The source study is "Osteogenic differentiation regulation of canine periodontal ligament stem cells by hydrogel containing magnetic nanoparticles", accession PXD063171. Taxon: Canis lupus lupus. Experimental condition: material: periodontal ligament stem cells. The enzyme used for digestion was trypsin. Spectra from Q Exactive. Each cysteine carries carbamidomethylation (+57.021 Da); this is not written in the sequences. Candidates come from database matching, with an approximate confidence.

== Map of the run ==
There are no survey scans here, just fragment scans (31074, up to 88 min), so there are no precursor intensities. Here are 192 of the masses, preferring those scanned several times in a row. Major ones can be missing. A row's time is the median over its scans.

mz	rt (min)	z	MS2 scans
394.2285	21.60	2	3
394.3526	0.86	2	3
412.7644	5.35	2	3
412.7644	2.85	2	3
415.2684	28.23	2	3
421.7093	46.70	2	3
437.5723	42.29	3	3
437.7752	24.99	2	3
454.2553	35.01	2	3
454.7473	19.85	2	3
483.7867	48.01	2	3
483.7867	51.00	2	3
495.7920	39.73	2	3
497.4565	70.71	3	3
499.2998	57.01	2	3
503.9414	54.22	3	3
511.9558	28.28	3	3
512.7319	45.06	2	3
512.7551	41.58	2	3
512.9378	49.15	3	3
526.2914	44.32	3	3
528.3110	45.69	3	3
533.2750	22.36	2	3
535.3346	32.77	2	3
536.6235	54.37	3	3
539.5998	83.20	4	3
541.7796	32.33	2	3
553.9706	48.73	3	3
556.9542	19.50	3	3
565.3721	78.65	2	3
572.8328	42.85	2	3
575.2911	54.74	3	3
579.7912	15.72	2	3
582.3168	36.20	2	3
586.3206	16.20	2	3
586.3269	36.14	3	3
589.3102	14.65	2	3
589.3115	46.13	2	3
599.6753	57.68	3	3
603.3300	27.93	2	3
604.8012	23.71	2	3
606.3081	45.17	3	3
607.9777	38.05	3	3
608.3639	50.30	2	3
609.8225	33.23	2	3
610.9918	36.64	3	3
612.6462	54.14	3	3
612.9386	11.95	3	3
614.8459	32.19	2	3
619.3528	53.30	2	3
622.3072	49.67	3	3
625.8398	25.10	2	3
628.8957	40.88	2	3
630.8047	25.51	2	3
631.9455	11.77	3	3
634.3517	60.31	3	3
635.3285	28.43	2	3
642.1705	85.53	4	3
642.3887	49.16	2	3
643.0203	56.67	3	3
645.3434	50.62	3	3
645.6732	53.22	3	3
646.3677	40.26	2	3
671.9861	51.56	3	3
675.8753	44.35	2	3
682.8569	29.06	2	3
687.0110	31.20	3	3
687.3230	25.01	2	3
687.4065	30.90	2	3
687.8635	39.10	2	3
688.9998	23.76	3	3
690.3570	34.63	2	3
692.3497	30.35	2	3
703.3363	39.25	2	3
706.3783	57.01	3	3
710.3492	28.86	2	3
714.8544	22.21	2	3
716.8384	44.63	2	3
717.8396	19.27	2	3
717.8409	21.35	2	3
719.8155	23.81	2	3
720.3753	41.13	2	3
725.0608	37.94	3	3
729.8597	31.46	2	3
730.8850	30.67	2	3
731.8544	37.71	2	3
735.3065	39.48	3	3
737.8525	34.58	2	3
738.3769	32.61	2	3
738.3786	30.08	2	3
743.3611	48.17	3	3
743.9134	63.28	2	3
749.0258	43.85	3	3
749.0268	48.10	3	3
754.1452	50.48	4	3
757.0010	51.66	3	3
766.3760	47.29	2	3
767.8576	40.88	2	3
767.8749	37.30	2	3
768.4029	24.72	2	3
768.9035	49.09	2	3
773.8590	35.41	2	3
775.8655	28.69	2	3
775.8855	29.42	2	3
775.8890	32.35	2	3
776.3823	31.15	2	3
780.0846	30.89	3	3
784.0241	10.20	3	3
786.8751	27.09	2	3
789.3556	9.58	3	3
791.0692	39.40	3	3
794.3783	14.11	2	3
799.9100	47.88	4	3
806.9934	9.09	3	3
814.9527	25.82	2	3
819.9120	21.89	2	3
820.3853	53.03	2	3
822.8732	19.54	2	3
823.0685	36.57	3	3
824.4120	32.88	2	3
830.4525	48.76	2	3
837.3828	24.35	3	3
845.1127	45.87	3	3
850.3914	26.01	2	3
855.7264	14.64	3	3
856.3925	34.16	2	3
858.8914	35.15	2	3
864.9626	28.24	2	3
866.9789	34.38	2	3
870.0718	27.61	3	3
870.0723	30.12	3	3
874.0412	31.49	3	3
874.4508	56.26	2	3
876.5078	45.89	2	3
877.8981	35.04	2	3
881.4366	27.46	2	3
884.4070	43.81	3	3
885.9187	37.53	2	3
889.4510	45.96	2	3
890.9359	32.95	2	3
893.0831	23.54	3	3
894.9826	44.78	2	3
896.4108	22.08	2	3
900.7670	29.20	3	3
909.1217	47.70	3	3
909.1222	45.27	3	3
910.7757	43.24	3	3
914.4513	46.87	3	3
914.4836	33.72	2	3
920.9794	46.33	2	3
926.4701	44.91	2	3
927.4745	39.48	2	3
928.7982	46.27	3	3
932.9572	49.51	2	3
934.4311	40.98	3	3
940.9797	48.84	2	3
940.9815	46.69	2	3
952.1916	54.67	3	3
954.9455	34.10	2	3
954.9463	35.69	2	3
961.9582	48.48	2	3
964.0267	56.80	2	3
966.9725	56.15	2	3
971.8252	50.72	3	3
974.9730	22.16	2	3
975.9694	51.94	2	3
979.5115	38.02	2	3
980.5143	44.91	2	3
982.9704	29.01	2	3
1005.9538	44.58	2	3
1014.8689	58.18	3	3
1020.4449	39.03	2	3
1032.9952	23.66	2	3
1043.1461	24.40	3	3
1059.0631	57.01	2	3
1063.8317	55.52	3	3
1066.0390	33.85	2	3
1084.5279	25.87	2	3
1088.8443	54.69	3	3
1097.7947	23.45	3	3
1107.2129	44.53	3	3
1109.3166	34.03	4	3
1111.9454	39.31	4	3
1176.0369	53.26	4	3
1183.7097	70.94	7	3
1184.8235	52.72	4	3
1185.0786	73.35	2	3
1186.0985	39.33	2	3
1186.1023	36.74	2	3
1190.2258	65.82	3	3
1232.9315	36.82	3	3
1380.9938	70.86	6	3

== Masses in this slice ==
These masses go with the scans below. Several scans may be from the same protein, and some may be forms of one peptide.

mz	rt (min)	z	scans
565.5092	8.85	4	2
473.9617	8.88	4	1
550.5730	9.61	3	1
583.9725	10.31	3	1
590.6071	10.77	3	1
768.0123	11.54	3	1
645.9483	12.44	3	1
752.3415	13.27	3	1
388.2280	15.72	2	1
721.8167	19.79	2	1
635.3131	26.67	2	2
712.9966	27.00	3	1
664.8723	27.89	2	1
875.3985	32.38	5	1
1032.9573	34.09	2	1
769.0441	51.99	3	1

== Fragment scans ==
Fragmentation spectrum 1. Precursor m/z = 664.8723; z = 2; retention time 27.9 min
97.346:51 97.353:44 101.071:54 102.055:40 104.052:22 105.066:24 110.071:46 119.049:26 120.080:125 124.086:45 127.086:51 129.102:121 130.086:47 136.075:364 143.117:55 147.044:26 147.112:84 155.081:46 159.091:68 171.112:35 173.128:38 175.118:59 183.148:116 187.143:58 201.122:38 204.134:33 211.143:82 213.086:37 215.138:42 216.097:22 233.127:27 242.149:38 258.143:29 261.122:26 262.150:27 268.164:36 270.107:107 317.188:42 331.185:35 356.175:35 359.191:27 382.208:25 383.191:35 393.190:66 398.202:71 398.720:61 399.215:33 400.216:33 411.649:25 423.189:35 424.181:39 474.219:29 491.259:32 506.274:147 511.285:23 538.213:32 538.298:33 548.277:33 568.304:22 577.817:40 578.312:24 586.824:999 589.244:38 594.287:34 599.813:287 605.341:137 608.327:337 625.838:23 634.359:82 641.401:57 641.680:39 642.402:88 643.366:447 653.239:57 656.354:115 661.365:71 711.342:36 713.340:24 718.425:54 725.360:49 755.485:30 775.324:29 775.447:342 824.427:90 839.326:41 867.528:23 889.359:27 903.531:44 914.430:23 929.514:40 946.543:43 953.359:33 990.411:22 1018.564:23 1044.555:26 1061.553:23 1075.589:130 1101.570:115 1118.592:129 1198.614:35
Leading candidate: LPGDK[+43.0058]GLVLMSR
Confidence in the match: high
Not ruled out: none found
Protein: Calnexin (CANX, P24643)
Annotation: imm. M 104.052, y1 175.118, a2 183.148, b2 211.143, y2 262.150, b3 268.164, internal-PGD 270.107, b4 383.191, y3 393.190, y4 506.274, b11^2 577.817, b6-NH3 594.287, y11-NH3^2 599.813, y5 605.341, y11^2 608.327, precursor-NH3^2 656.354, y6 718.425, y7 775.447, y8-NH3 929.514, y8 946.543, y9-NH3 1044.555, y10-NH3 1101.570, y10 1118.592, y11-NH3 1198.614

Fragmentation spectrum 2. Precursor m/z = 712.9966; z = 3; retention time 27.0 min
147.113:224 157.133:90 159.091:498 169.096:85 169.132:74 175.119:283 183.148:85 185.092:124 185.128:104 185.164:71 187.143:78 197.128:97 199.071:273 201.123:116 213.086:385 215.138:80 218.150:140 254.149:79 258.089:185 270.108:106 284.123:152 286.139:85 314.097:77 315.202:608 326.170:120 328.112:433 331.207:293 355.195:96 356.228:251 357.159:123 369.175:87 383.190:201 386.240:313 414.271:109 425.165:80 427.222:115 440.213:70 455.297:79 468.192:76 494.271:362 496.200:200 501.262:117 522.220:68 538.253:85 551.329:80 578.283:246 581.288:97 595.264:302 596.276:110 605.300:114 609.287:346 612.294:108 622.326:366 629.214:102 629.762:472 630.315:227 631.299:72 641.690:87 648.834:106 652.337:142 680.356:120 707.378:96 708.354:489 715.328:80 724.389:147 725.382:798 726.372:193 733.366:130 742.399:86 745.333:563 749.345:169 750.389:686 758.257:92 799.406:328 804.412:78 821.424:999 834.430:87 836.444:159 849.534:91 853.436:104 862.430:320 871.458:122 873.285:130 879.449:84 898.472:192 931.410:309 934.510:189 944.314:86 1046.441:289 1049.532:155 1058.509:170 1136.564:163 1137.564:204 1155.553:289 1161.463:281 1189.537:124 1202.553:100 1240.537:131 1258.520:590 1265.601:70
Leading candidate: unknown

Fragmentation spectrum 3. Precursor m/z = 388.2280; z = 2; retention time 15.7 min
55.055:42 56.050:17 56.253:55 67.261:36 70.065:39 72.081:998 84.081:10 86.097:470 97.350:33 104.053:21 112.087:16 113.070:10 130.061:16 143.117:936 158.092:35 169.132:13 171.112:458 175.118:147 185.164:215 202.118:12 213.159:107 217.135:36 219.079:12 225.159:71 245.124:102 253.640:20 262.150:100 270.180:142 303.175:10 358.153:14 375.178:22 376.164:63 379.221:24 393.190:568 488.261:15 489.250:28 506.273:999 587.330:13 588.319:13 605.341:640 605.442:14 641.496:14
Compared with scan 1, the neutral mass is about 553.29 Da lighter. Recurring here: that scan's y1, y2, y3, y4 and y5.
Leading candidate: GLVLMSR
Confidence in the match: very high
Not ruled out: none found
Protein: Calnexin (CANX, P24643)
Annotation: imm. V 72.081, imm. L/I 86.097, imm. M 104.053, imm. R-NH3 112.087, a2 143.117, y1-NH3 158.092, b2 171.112, y1 175.118, internal-LV-CO 185.164, internal-LV 213.159, internal-MS 219.079, y2-NH3 245.124, y4^2 253.640, y2 262.150, b3 270.180, y5^2 303.175, y3-H2O 375.178, y3-NH3 376.164, precursor-H2O^2 379.221, y3 393.190, y4-H2O 488.261, y4-NH3 489.250, y4 506.273, y5-H2O 587.330, y5-NH3 588.319, y5 605.341

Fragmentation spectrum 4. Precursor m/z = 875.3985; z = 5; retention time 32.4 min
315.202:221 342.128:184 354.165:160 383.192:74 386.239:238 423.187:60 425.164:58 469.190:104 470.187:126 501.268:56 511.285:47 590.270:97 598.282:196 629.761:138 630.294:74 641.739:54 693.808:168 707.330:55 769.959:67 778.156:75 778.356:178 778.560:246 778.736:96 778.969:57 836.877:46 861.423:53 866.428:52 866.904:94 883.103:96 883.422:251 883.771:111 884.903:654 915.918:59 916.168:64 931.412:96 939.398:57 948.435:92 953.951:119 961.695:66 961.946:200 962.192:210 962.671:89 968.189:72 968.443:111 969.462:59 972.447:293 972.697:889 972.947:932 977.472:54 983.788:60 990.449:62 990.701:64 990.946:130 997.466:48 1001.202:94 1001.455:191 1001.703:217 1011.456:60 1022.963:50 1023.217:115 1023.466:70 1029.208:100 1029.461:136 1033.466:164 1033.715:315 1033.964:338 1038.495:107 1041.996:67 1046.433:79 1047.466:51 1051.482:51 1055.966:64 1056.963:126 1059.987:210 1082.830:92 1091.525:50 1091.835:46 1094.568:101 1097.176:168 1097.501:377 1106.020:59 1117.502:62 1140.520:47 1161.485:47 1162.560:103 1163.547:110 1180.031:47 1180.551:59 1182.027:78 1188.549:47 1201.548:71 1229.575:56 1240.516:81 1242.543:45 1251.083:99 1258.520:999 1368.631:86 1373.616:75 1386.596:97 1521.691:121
Leading candidate: EIEDPEDQK[+43.0058]PEDWDERPKIPDPDAVKPDDWDEDAPAK
Confidence in the match: very low
Not ruled out: EIEDPEDQKPEDWDERPK[+43.0058]IPDPDAVKPDDWDEDAPAK, very low
Protein: Calnexin (CANX, P24643) (or a close relative), if the peptide is right
Annotation (top candidate): y3 315.202, internal-EDP 342.128, b3-H2O 354.165, internal-PDAV 383.192, y4 386.239, internal-PDPD 425.164, b4-H2O 469.190, internal-PEDQ 470.187, y5 501.268, internal-PDAVK 511.285, y16^3 590.270, y11^2 629.761, y12^2 693.808, y16^2 884.903, y8 931.412, y18^2 990.946, y19-H2O^2 1038.495, y9 1046.433, y19^2 1047.466, y28^3 1082.830, b18^2 1140.520, y10 1161.485, b19-NH3^2 1188.549, y22-NH3^2 1229.575, y11-H2O 1240.516, y11 1258.520, y12 1386.596

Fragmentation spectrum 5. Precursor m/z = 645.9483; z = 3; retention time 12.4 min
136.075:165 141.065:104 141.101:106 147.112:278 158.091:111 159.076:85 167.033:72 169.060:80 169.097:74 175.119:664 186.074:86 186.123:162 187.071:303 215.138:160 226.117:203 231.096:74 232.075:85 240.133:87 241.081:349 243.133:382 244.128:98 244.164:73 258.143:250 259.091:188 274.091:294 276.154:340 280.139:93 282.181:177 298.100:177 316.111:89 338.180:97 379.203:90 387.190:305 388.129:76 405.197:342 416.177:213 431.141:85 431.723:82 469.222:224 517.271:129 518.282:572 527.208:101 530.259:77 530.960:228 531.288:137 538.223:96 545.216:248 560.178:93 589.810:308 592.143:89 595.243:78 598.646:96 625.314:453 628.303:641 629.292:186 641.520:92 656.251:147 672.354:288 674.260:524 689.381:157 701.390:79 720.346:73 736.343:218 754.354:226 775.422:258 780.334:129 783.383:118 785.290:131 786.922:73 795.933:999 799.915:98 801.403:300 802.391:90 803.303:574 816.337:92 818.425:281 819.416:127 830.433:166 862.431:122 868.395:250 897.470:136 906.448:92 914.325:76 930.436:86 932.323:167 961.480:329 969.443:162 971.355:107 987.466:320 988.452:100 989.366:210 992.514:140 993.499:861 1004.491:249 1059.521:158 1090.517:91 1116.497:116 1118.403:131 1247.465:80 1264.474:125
Leading candidate: DKGDEEEEGEEK[+43.0058]LEEK
Confidence in the match: high
Not ruled out: none found
Protein: Calnexin (CANX, P24643)
Annotation: y1 147.112, b2-H2O 226.117, b2 244.128, y2-H2O 258.143, y2 276.154, internal-EEG-H2O 298.100, internal-EEG 316.111, y3-H2O 387.190, y3 405.197, b4 416.177, internal-GDEE 431.141, y4 518.282, b5-H2O 527.208, b5 545.216, b6-H2O 656.251, y5-NH3 672.354, b6 674.260, y5 689.381, b7-H2O 785.290, y6-NH3 801.403, b7 803.303, y6 818.425, y7-NH3 930.436, b9-H2O 971.355, y8-NH3 987.466, b9 989.366, y8 1004.491, y9-NH3 1116.497, b10 1118.403

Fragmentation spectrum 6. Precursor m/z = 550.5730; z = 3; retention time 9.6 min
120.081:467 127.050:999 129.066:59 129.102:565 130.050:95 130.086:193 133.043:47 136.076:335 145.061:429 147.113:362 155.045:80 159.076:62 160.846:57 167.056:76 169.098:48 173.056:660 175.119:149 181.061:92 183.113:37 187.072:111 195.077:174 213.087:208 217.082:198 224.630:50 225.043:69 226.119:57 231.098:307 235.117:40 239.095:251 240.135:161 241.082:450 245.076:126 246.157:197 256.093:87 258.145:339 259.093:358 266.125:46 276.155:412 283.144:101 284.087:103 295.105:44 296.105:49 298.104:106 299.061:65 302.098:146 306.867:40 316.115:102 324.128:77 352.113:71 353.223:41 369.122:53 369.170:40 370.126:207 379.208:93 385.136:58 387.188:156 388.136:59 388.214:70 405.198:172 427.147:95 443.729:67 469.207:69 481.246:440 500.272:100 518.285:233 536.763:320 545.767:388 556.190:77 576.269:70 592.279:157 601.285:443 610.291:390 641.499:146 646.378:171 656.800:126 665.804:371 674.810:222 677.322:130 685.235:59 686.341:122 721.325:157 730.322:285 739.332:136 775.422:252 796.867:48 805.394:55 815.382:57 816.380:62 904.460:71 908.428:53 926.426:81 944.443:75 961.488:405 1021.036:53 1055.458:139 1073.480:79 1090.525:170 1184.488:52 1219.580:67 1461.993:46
Compared with scan 5, the neutral mass is about 286.13 Da lighter. The peaks in common include scan 5's y1, y2, y3 and y4.
Leading candidate: GDEEEEGEEKLEEK
Confidence in the match: very high
Not ruled out: none found
Protein: Calnexin (CANX, P24643)
Annotation: y1-H2O 129.102, y1-NH3 130.086, a2 145.061, y1 147.113, b2-H2O 155.045, internal-EG-CO 159.076, b2 173.056, internal-EG 187.072, internal-DE-CO 217.082, internal-EE-CO 231.098, internal-EE-H2O 241.082, internal-DE 245.076, y2-H2O 258.145, internal-EE 259.093, y2 276.155, b3-H2O 284.087, internal-EEG-H2O 298.104, b3 302.098, internal-EEG 316.115, internal-EEE-H2O 370.126, y6-H2O^2 379.208, y3-H2O 387.188, internal-EEE 388.136, y6^2 388.214, y3 405.198, y7-H2O^2 443.729, y8^2 481.246, y4-H2O 500.272, y4 518.285, y9-H2O^2 536.763, y9^2 545.767, y10-H2O^2 601.285, y10^2 610.291, y5 646.378, y11-H2O^2 665.804, y11^2 674.810, y12-H2O^2 730.322, y12^2 739.332, y6 775.422, y7 904.460, y8 961.488, y9 1090.525, y10 1219.580

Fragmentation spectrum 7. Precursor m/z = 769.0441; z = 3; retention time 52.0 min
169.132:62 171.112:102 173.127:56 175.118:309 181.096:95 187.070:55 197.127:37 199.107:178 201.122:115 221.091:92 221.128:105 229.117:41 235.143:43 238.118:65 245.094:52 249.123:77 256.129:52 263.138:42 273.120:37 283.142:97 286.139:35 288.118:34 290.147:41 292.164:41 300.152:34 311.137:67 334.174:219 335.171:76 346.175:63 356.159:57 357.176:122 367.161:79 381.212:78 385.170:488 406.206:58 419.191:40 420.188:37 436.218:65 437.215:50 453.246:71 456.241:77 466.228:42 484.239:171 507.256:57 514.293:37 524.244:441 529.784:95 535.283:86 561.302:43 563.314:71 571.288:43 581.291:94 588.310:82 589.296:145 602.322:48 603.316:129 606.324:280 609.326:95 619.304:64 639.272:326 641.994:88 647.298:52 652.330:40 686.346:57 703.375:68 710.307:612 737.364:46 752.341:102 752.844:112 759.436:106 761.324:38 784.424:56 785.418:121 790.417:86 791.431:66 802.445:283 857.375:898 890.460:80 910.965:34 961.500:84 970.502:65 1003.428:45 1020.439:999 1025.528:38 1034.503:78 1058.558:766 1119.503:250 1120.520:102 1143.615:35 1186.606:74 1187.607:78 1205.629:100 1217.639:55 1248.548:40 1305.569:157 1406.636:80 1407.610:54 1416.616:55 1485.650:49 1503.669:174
Leading candidate: VTYK[+43.0058]APVPTGEVYFADSFDR
Confidence in the match: high
Not ruled out: none found
Protein: Calnexin (CANX, P24643)
Annotation: internal-PV-CO 169.132, internal-PT-CO 171.112, a2 173.127, y1 175.118, internal-PT-H2O 181.096, internal-GE 187.070, internal-PV 197.127, internal-PT 199.107, b2 201.122, internal-EV 229.117, internal-VY-CO 235.143, internal-PTG-H2O 238.118, internal-PTG 256.129, internal-VY 263.138, y2-NH3 273.120, internal-GEV 286.139, internal-TGE 288.118, y2 290.147, y5-H2O^2 311.137, internal-YK[+43.0058] 335.171, b3-H2O 346.175, internal-PTGE 385.170, internal-YK[+43.0058]A 406.206, y3-NH3 420.188, internal-TYK[+43.0058] 436.218, y3 437.215, internal-PTGEV 484.239, internal-TYK[+43.0058]A 507.256, y4 524.244, b4 535.283, internal-PVPTGE 581.291, b5-H2O 588.310, b5-NH3 589.296, b5 606.324, y5 639.272, internal-PTGEVY 647.298, b6-NH3 686.346, b6 703.375, y6 710.307, y13^2 752.341, y13^2 M+1 752.844, b7-NH3 785.418, b7 802.445, y7 857.375, y8 1020.439, y9 1119.503, b11 1186.606, b11 M+1 1187.607, y10 1248.548, y11 1305.569, y13-H2O 1485.650, y13 1503.669

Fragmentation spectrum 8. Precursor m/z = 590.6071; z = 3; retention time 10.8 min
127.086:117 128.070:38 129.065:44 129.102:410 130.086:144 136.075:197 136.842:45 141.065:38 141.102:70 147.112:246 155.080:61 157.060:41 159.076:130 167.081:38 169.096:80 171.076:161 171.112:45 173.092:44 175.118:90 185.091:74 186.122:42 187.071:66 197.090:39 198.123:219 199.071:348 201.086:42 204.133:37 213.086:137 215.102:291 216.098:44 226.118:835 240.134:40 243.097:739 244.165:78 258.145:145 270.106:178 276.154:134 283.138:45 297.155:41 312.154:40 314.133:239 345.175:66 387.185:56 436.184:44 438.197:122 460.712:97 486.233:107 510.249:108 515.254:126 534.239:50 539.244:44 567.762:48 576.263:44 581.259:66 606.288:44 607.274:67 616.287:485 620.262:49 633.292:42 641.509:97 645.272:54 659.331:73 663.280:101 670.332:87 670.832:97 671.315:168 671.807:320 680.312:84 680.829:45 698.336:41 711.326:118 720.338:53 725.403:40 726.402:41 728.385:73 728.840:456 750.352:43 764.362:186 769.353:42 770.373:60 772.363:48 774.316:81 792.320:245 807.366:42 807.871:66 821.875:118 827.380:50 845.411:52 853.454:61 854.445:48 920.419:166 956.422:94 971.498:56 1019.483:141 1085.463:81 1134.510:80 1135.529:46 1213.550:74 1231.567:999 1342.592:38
Leading candidate: [+26.0157]-TDAPQPDVKEEEEEK
Confidence in the match: high
Not ruled out: none found
Protein: Calnexin (CANX, P24643)
Annotation: b1 128.070, y1-H2O 129.102, y1-NH3 130.086, internal-AP-CO 141.102, y1 147.112, internal-DA-CO 159.076, internal-AP 169.096, internal-PD-CO 185.091, internal-DA 187.071, internal-PQ-CO 198.123, internal-PD 213.086, a2 215.102, internal-PQ 226.118, b2 243.097, y2-H2O 258.145, y2 276.154, internal-APQ 297.155, internal-PDV 312.154, b3 314.133, y3-H2O 387.185, internal-PQPD 438.197, y7^2 460.712, y12^3 486.233, y8^2 510.249, y4 534.239, b5 539.244, y9^2 567.762, y10-H2O^2 607.274, y10^2 616.287, y5-H2O 645.272, y5 663.280, y11-H2O^2 671.315, y11-NH3^2 671.807, y11^2 680.312, internal-PDVKEE 698.336, y12^2 728.840, y13^2 764.362, y6-H2O 774.316, y6 792.320, y14^2 821.875, y7 920.419, y8 1019.483, y9 1134.510, y10-H2O 1213.550, y10 1231.567, y11-NH3 1342.592

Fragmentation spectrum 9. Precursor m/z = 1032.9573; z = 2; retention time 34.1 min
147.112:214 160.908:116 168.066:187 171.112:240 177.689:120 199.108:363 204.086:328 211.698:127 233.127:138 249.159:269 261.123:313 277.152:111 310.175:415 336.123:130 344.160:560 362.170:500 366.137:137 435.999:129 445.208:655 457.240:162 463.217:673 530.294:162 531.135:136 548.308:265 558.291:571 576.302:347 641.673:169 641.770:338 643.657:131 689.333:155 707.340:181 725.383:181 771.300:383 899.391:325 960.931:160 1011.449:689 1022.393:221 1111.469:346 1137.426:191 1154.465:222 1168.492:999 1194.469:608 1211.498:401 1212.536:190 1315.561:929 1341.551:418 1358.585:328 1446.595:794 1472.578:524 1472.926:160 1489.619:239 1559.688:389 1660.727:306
Leading candidate: TPYTIMFGPDK[+43.0058]CGEDYK
Confidence in the match: low
Not ruled out: none found
Protein: Calnexin (CANX, P24643), if the peptide is right
Annotation: y1 147.112, a2 171.112, b2 199.108, internal-PY-CO 233.127, internal-PY 261.123, y2 310.175, b3-H2O 344.160, b3 362.170, b4-H2O 445.208, b4 463.217, a5 548.308, b5-H2O 558.291, b5 576.302, b6-H2O 689.333, b6 707.340, y6 771.300, y9 1154.465, y10-NH3 1194.469, y10 1211.498, y11-NH3 1341.551, y12-NH3 1472.578, y12 1489.619

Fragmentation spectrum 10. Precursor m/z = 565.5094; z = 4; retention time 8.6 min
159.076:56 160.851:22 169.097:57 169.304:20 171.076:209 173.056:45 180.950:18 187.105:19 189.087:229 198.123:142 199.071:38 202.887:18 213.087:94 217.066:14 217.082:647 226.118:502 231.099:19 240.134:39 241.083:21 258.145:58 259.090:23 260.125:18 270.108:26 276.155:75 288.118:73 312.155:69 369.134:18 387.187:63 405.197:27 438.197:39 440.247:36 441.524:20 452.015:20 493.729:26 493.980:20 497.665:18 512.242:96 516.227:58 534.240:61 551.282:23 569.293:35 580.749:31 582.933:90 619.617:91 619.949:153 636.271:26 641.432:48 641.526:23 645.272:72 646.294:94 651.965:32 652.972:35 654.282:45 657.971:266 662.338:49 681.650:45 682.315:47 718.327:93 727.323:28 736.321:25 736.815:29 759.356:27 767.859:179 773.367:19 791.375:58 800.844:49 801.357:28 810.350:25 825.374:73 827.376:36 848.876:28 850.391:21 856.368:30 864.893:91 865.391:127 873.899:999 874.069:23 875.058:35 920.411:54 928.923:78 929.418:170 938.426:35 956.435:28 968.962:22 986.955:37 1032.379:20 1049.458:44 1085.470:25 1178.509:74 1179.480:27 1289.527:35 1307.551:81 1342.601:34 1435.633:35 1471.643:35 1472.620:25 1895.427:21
Leading candidate: TDAPQPDVKEEEEEKEEEK
Confidence in the match: very high
Not ruled out: none found
Protein: Calnexin (CANX, P24643)
Annotation: internal-AP 169.097, a2 189.087, internal-PQ-CO 198.123, b2-H2O 199.071, internal-PD 213.087, b2 217.082, internal-PQ 226.118, internal-EE-CO 231.099, internal-EE-H2O 241.083, y2-H2O 258.145, internal-EE 259.090, a3 260.125, b3-H2O 270.108, y2 276.155, b3 288.118, internal-PDV 312.155, y3-H2O 387.187, y3 405.197, internal-PQPD 438.197, internal-PDVK 440.247, y16^4 493.729, y16^4 M+1 493.980, y12^3 512.242, y4-H2O 516.227, y4 534.240, internal-PDVKE 569.293, y9-H2O^2 580.749, y14^3 582.933, y10-H2O^2 645.272, y10^2 654.282, y16^3 657.971, y5 662.338, y17^3 681.650, y11^2 718.327, y12-NH3^2 759.356, y12^2 767.859, y6-H2O 773.367, y6 791.375, y13^2 825.374, y14-H2O^2 864.893, y14-NH3^2 865.391, y14^2 873.899, y7 920.411, y15-H2O^2 928.923, y15-NH3^2 929.418, y8 1049.458, y9 1178.509, y10-H2O 1289.527, y10 1307.551, y11 1435.633

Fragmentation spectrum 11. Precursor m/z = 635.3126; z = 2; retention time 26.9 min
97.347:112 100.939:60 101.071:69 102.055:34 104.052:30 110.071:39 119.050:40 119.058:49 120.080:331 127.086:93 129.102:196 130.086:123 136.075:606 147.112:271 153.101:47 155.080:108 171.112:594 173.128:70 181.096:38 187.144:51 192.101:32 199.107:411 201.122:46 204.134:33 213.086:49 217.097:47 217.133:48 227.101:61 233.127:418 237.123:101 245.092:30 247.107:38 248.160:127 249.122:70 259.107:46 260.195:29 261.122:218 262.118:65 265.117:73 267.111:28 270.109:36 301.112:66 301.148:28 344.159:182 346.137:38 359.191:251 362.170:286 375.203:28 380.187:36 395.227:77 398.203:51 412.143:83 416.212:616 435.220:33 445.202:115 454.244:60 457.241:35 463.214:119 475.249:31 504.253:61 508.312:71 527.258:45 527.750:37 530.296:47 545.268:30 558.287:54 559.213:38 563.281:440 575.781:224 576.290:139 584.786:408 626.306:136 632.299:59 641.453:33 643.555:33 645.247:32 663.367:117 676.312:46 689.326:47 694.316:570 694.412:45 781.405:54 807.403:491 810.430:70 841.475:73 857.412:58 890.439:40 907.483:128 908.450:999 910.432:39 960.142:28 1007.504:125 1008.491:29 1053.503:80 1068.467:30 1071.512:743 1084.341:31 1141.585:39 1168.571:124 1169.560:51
Leading candidate: TPYTIMFGPDK
Confidence in the match: very high
Not ruled out: none found
Protein: Calnexin (CANX, P24643)
Annotation: imm. M 104.052, imm. F 120.080, internal-GP-CO 127.086, y1-H2O 129.102, y1-NH3 130.086, imm. Y 136.075, y1 147.112, internal-GP 155.080, a2 171.112, b2-H2O 181.096, b2 199.107, internal-PD 213.086, internal-PY-CO 233.127, internal-YT-CO 237.123, internal-YT-H2O 247.107, internal-PY 261.122, internal-YT 265.117, internal-GPD 270.109, b3-H2O 344.159, y3 359.191, b3 362.170, y4-H2O 398.203, y4 416.212, a4 435.220, b4-H2O 445.202, b4 463.214, internal-PYTI 475.249, y9-H2O^2 527.258, y9-NH3^2 527.750, y5-H2O 545.268, b5-H2O 558.287, y5 563.281, y10-H2O^2 575.781, y10^2 584.786, precursor-H2O^2 626.306, y6-H2O 676.312, b6-H2O 689.326, y6 694.316, y7 807.403, y8-H2O 890.439, y8 908.450, y9-H2O 1053.503, y9 1071.512, y10 1168.571

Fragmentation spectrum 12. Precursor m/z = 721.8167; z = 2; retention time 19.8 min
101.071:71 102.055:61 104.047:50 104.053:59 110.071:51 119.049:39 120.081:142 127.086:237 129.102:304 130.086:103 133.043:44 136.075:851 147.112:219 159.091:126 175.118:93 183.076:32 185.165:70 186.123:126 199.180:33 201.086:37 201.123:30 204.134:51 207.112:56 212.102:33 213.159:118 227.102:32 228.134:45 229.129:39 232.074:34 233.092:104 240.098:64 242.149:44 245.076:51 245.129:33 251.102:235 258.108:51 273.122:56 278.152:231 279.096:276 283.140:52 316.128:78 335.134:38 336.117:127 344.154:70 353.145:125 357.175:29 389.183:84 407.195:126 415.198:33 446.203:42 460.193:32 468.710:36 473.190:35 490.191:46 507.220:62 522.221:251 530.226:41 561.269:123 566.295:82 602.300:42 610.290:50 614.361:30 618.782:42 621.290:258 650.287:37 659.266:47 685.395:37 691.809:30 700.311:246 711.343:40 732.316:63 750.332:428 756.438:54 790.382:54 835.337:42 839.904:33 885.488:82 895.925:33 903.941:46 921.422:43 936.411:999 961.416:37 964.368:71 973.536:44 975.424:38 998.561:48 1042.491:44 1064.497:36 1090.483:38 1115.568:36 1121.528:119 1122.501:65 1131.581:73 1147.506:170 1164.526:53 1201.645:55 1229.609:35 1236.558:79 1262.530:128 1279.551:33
Leading candidate: YDGK[+43.0058]WEVDEMK
Confidence in the match: high
Not ruled out: none found
Protein: Calnexin (CANX, P24643)
Annotation: imm. E 102.055, imm. M 104.053, y1-H2O 129.102, y1-NH3 130.086, imm. Y 136.075, y1 147.112, imm. W 159.091, internal-GK[+43.0058] 229.129, internal-DE 245.076, a2 251.102, y2 278.152, b2 279.096, internal-WE 316.128, b3 336.117, internal-DGK[+43.0058] 344.154, y3-H2O 389.183, y3 407.195, internal-WEV 415.198, y7-NH3^2 460.193, y7^2 468.710, internal-EVDE 473.190, b4-NH3 490.191, b4 507.220, y4 522.221, internal-WEVD 530.226, y5 621.290, y6-H2O 732.316, y6 750.332, y7 936.411, y8-NH3 1090.483, y9-NH3 1147.506, y9 1164.526, y10-NH3 1262.530, y10 1279.551

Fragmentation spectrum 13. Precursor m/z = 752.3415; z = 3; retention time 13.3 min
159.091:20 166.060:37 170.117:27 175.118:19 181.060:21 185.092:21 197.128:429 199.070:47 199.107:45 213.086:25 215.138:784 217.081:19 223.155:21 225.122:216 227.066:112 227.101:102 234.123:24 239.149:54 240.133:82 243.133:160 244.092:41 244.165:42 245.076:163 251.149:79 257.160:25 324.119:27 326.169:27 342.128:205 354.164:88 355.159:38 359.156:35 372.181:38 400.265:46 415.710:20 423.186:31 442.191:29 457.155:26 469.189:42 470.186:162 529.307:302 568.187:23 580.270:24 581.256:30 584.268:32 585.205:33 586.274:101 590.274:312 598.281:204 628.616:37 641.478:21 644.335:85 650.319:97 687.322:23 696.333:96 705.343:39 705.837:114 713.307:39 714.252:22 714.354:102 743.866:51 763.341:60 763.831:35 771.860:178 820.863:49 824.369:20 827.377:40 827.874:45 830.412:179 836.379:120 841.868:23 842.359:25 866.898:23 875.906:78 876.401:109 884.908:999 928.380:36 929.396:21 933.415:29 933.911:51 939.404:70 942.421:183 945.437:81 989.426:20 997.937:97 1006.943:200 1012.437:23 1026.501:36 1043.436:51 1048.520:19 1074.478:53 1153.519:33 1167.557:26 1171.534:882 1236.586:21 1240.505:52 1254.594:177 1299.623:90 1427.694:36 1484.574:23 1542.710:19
Leading candidate: EIEDPEDQKPEDWDERPK
Confidence in the match: very high
Not ruled out: none found
Protein: Calnexin (CANX, P24643)
Annotation: imm. W 159.091, internal-DP-CO 185.092, internal-PE-CO 199.107, internal-DP 213.086, a2 215.138, internal-ED-CO 217.081, b2-H2O 225.122, internal-ED-H2O 227.066, internal-PE 227.101, b2 243.133, internal-DQ 244.092, y2 244.165, internal-ED 245.076, internal-QK 257.160, internal-EDP-H2O 324.119, internal-EDP 342.128, b3-H2O 354.164, y3 400.265, y6^2 415.710, internal-DPED 457.155, b4-H2O 469.189, internal-PEDQ 470.186, y4 529.307, y9^2 586.274, internal-PEDQK 598.281, y15^3 628.616, y5 644.335, y10^2 650.319, y11-H2O^2 705.343, y11-NH3^2 705.837, y11^2 714.354, y12-NH3^2 763.341, y12^2 771.860, y13-H2O^2 827.377, y13-NH3^2 827.874, y6 830.412, y13^2 836.379, y14-H2O^2 875.906, y14-NH3^2 876.401, y14^2 884.908, b15^2 928.380, y15-H2O^2 933.415, y15-NH3^2 933.911, y15^2 942.421, y7 945.437, y16-H2O^2 997.937, y16^2 1006.943, y8 1074.478, y9-H2O 1153.519, y9 1171.534, y10 1299.623, y11 1427.694, y12 1542.710

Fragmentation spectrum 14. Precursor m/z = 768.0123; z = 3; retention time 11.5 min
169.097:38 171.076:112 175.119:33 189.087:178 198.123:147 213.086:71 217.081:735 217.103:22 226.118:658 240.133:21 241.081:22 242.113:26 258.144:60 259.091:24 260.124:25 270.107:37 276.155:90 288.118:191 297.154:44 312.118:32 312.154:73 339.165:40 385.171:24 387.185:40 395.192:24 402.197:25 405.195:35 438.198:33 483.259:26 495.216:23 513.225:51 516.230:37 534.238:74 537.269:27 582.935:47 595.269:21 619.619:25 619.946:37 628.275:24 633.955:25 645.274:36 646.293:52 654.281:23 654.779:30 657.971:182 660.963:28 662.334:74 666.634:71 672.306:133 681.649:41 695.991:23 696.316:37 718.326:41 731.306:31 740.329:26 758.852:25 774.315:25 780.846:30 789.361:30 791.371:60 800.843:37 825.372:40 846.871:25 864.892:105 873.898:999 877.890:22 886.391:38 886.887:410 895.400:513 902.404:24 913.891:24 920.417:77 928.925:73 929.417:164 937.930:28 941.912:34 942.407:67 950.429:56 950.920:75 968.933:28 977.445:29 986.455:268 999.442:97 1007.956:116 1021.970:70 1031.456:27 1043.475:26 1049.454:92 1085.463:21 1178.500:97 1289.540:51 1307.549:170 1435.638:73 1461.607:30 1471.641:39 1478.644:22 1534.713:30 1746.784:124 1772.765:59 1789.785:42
Compared with scan 10, this peptide measures about 43.01 Da heavier. The peaks in common include scan 10's y4, y5, y6, y7, y8, y9, y10 and y10^2. Shifted by that mass, divided by the ion's charge: scan 10's y11 to 1478.644, y12^2 to 789.361, y13^2 to 846.871, y14^2 to 895.400, y16^3 to 672.306.
Leading candidate: TDAPQPDVK[+43.0058]EEEEEKEEEK
Confidence in the match: moderate
Not ruled out: none found
Protein: Calnexin (CANX, P24643), if the peptide is right
Annotation: internal-AP 169.097, a2 189.087, internal-PQ-CO 198.123, internal-PD 213.086, b2 217.081, internal-PQ 226.118, internal-EE-H2O 241.081, y2-H2O 258.144, internal-EE 259.091, a3 260.124, b3-H2O 270.107, y2 276.155, b3 288.118, internal-APQ 297.154, internal-PDV 312.154, b4 385.171, y3-H2O 387.185, y3 405.195, internal-PQPD 438.198, b5-H2O 495.216, b5 513.225, y4-H2O 516.230, y4 534.238, internal-PQPDV 537.269, y10-H2O^2 645.274, y10^2 654.281, y10^2 M+1 654.779, y5 662.334, y16^3 672.306, y11-NH3^2 731.306, y12-NH3^2 780.846, y12^2 789.361, y6 791.371, y13^2 846.871, y14-H2O^2 886.391, y14-NH3^2 886.887, y14^2 895.400, y7-H2O 902.404, y7 920.417, y15-H2O^2 950.429, y15-NH3^2 950.920, y16-NH3^2 999.442, y16^2 1007.956, y8-H2O 1031.456, y17^2 1043.475, y8 1049.454, y9 1178.500, y10-H2O 1289.540, y10 1307.549, y11-NH3 1461.607, y11 1478.644, y14-NH3 1772.765, y14 1789.785

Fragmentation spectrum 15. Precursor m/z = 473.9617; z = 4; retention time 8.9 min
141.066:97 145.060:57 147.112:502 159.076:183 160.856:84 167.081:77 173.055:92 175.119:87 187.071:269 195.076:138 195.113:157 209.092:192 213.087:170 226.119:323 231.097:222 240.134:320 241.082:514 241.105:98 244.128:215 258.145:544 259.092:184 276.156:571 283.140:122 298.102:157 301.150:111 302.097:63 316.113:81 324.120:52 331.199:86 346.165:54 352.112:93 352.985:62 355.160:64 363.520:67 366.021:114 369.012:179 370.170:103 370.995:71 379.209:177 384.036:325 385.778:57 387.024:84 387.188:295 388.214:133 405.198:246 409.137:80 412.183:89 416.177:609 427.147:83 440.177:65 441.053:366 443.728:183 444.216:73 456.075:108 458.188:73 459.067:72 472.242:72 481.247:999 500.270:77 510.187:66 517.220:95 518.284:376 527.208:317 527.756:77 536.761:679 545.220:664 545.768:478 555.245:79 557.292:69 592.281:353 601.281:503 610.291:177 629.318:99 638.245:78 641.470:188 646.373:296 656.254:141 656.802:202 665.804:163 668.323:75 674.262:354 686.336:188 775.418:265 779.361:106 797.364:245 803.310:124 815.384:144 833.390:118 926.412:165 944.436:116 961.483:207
Relative to scan 5, the neutral mass is about 43.01 Da lighter. The peaks in common include scan 5's b4, b5, b6, b7, y1, y2, y3 and y4. Shifted by that mass: that scan's y5 to 646.373, y6 to 775.418, y8 to 961.483.
Leading candidate: DKGDEEEEGEEKLEEK
Confidence in the match: very high
Not ruled out: none found
Protein: Calnexin (CANX, P24643)
Annotation: internal-GD-CO 145.060, y1 147.112, internal-EG-CO 159.076, internal-GD 173.055, internal-EG 187.071, b2-H2O 226.119, internal-EE-CO 231.097, internal-EE-H2O 241.082, b2 244.128, y2-H2O 258.145, internal-EE 259.092, y2 276.156, b3-H2O 283.140, internal-EEG-H2O 298.102, b3 301.150, internal-GDE 302.097, internal-EEG 316.113, y6-H2O^2 379.209, y3-H2O 387.188, y6^2 388.214, y3 405.198, b4 416.177, y7-H2O^2 443.728, y7-NH3^2 444.216, y8-H2O^2 472.242, y8^2 481.247, y4-H2O 500.270, y4 518.284, b5-H2O 527.208, y9-H2O^2 536.761, b5 545.220, y9^2 545.768, y10-H2O^2 601.281, y10^2 610.291, y5 646.373, b6-H2O 656.254, y11-H2O^2 665.804, b6 674.262, y6 775.418, b7 803.310, y8 961.483

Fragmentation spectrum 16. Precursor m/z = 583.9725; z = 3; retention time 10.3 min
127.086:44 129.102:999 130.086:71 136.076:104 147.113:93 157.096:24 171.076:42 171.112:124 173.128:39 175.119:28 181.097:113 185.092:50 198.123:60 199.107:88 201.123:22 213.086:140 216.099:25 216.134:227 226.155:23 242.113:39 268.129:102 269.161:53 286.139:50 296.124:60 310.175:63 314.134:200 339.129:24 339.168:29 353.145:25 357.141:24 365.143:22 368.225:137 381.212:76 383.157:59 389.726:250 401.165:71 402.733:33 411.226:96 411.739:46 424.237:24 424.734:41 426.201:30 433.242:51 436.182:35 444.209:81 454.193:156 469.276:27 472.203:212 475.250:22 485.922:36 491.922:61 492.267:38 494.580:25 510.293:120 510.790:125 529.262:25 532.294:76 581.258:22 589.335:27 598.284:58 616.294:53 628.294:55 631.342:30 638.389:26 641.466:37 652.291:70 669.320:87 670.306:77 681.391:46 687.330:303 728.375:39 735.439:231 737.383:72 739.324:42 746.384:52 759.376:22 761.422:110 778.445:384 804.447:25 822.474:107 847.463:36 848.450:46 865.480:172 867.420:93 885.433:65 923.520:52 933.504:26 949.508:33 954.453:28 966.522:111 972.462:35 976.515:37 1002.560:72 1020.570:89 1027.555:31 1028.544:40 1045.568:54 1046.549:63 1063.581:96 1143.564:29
Leading candidate: SKPDTSAPTSPK[+43.0058]VTYK
Confidence in the match: high
Not ruled out: none found
Protein: Calnexin (CANX, P24643)
Annotation: y1-H2O 129.102, y1-NH3 130.086, imm. Y 136.076, y1 147.113, b3^2 157.096, internal-VT-CO 173.128, internal-SP 185.092, b2-H2O 198.123, b2-NH3 199.107, internal-VT 201.123, internal-PD 213.086, b2 216.134, internal-KP 226.155, internal-PTS-H2O 268.129, internal-PK[+43.0058] 269.161, internal-PTS 286.139, internal-PDT-H2O 296.124, y2 310.175, internal-PDT 314.134, y6-NH3^2 381.212, y6^2 389.726, internal-PDTS 401.165, y3 411.226, y7-H2O^2 424.237, y7-NH3^2 424.734, y7^2 433.242, internal-PK[+43.0058]VT 469.276, internal-PDTSA 472.203, y8-NH3^2 475.250, y4 510.293, b5 529.262, y9^2 532.294, b6-H2O 598.284, b6 616.294, b7-H2O 669.320, b7-NH3 670.306, y5 681.391, b7 687.330, y14-NH3^2 759.376, y6-NH3 761.422, y6 778.445, y7-H2O 847.463, y7-NH3 848.450, y7 865.480, b9-H2O 867.420, b9 885.433, y8-NH3 949.508, b10-H2O 954.453, y8 966.522, b10 972.462, y9-H2O 1045.568, y9-NH3 1046.549, y9 1063.581

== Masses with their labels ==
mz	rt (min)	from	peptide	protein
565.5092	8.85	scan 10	TDAPQPDVKEEEEEKEEEK	CANX
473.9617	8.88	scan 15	DKGDEEEEGEEKLEEK	CANX
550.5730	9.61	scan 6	GDEEEEGEEKLEEK	CANX
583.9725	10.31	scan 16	SKPDTSAPTSPK[+43.0058]VTYK	CANX
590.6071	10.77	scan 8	[+26.0157]-TDAPQPDVKEEEEEK	CANX
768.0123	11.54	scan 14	TDAPQPDVK[+43.0058]EEEEEKEEEK (uncertain)	CANX, if the peptide is right
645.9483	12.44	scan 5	DKGDEEEEGEEK[+43.0058]LEEK	CANX
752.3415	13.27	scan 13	EIEDPEDQKPEDWDERPK	CANX
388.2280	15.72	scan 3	GLVLMSR	CANX
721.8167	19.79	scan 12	YDGK[+43.0058]WEVDEMK	CANX
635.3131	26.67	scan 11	TPYTIMFGPDK	CANX
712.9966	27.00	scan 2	unknown	-
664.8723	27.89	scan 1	LPGDK[+43.0058]GLVLMSR	CANX
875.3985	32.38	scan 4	EIEDPEDQK[+43.0058]PEDWDERPKIPDPDAVKPDDWDEDAPAK (only a guess)	CANX (or a close relative), if the peptide is right
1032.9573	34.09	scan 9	TPYTIMFGPDK[+43.0058]CGEDYK (uncertain)	CANX, if the peptide is right
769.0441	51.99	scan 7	VTYK[+43.0058]APVPTGEVYFADSFDR	CANX

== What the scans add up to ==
- Scans 1, 3, 5, 6, 7, 8, 10, 11, 12, 13, 15 and 16: 11 peptides of Calnexin (CANX, P24643). These scans cover residues 47-78, 101-111, 115-126, 184-194, 276-293 and 518-552 of its 593 residues. Scans 4, 9 and 14 may belong here too.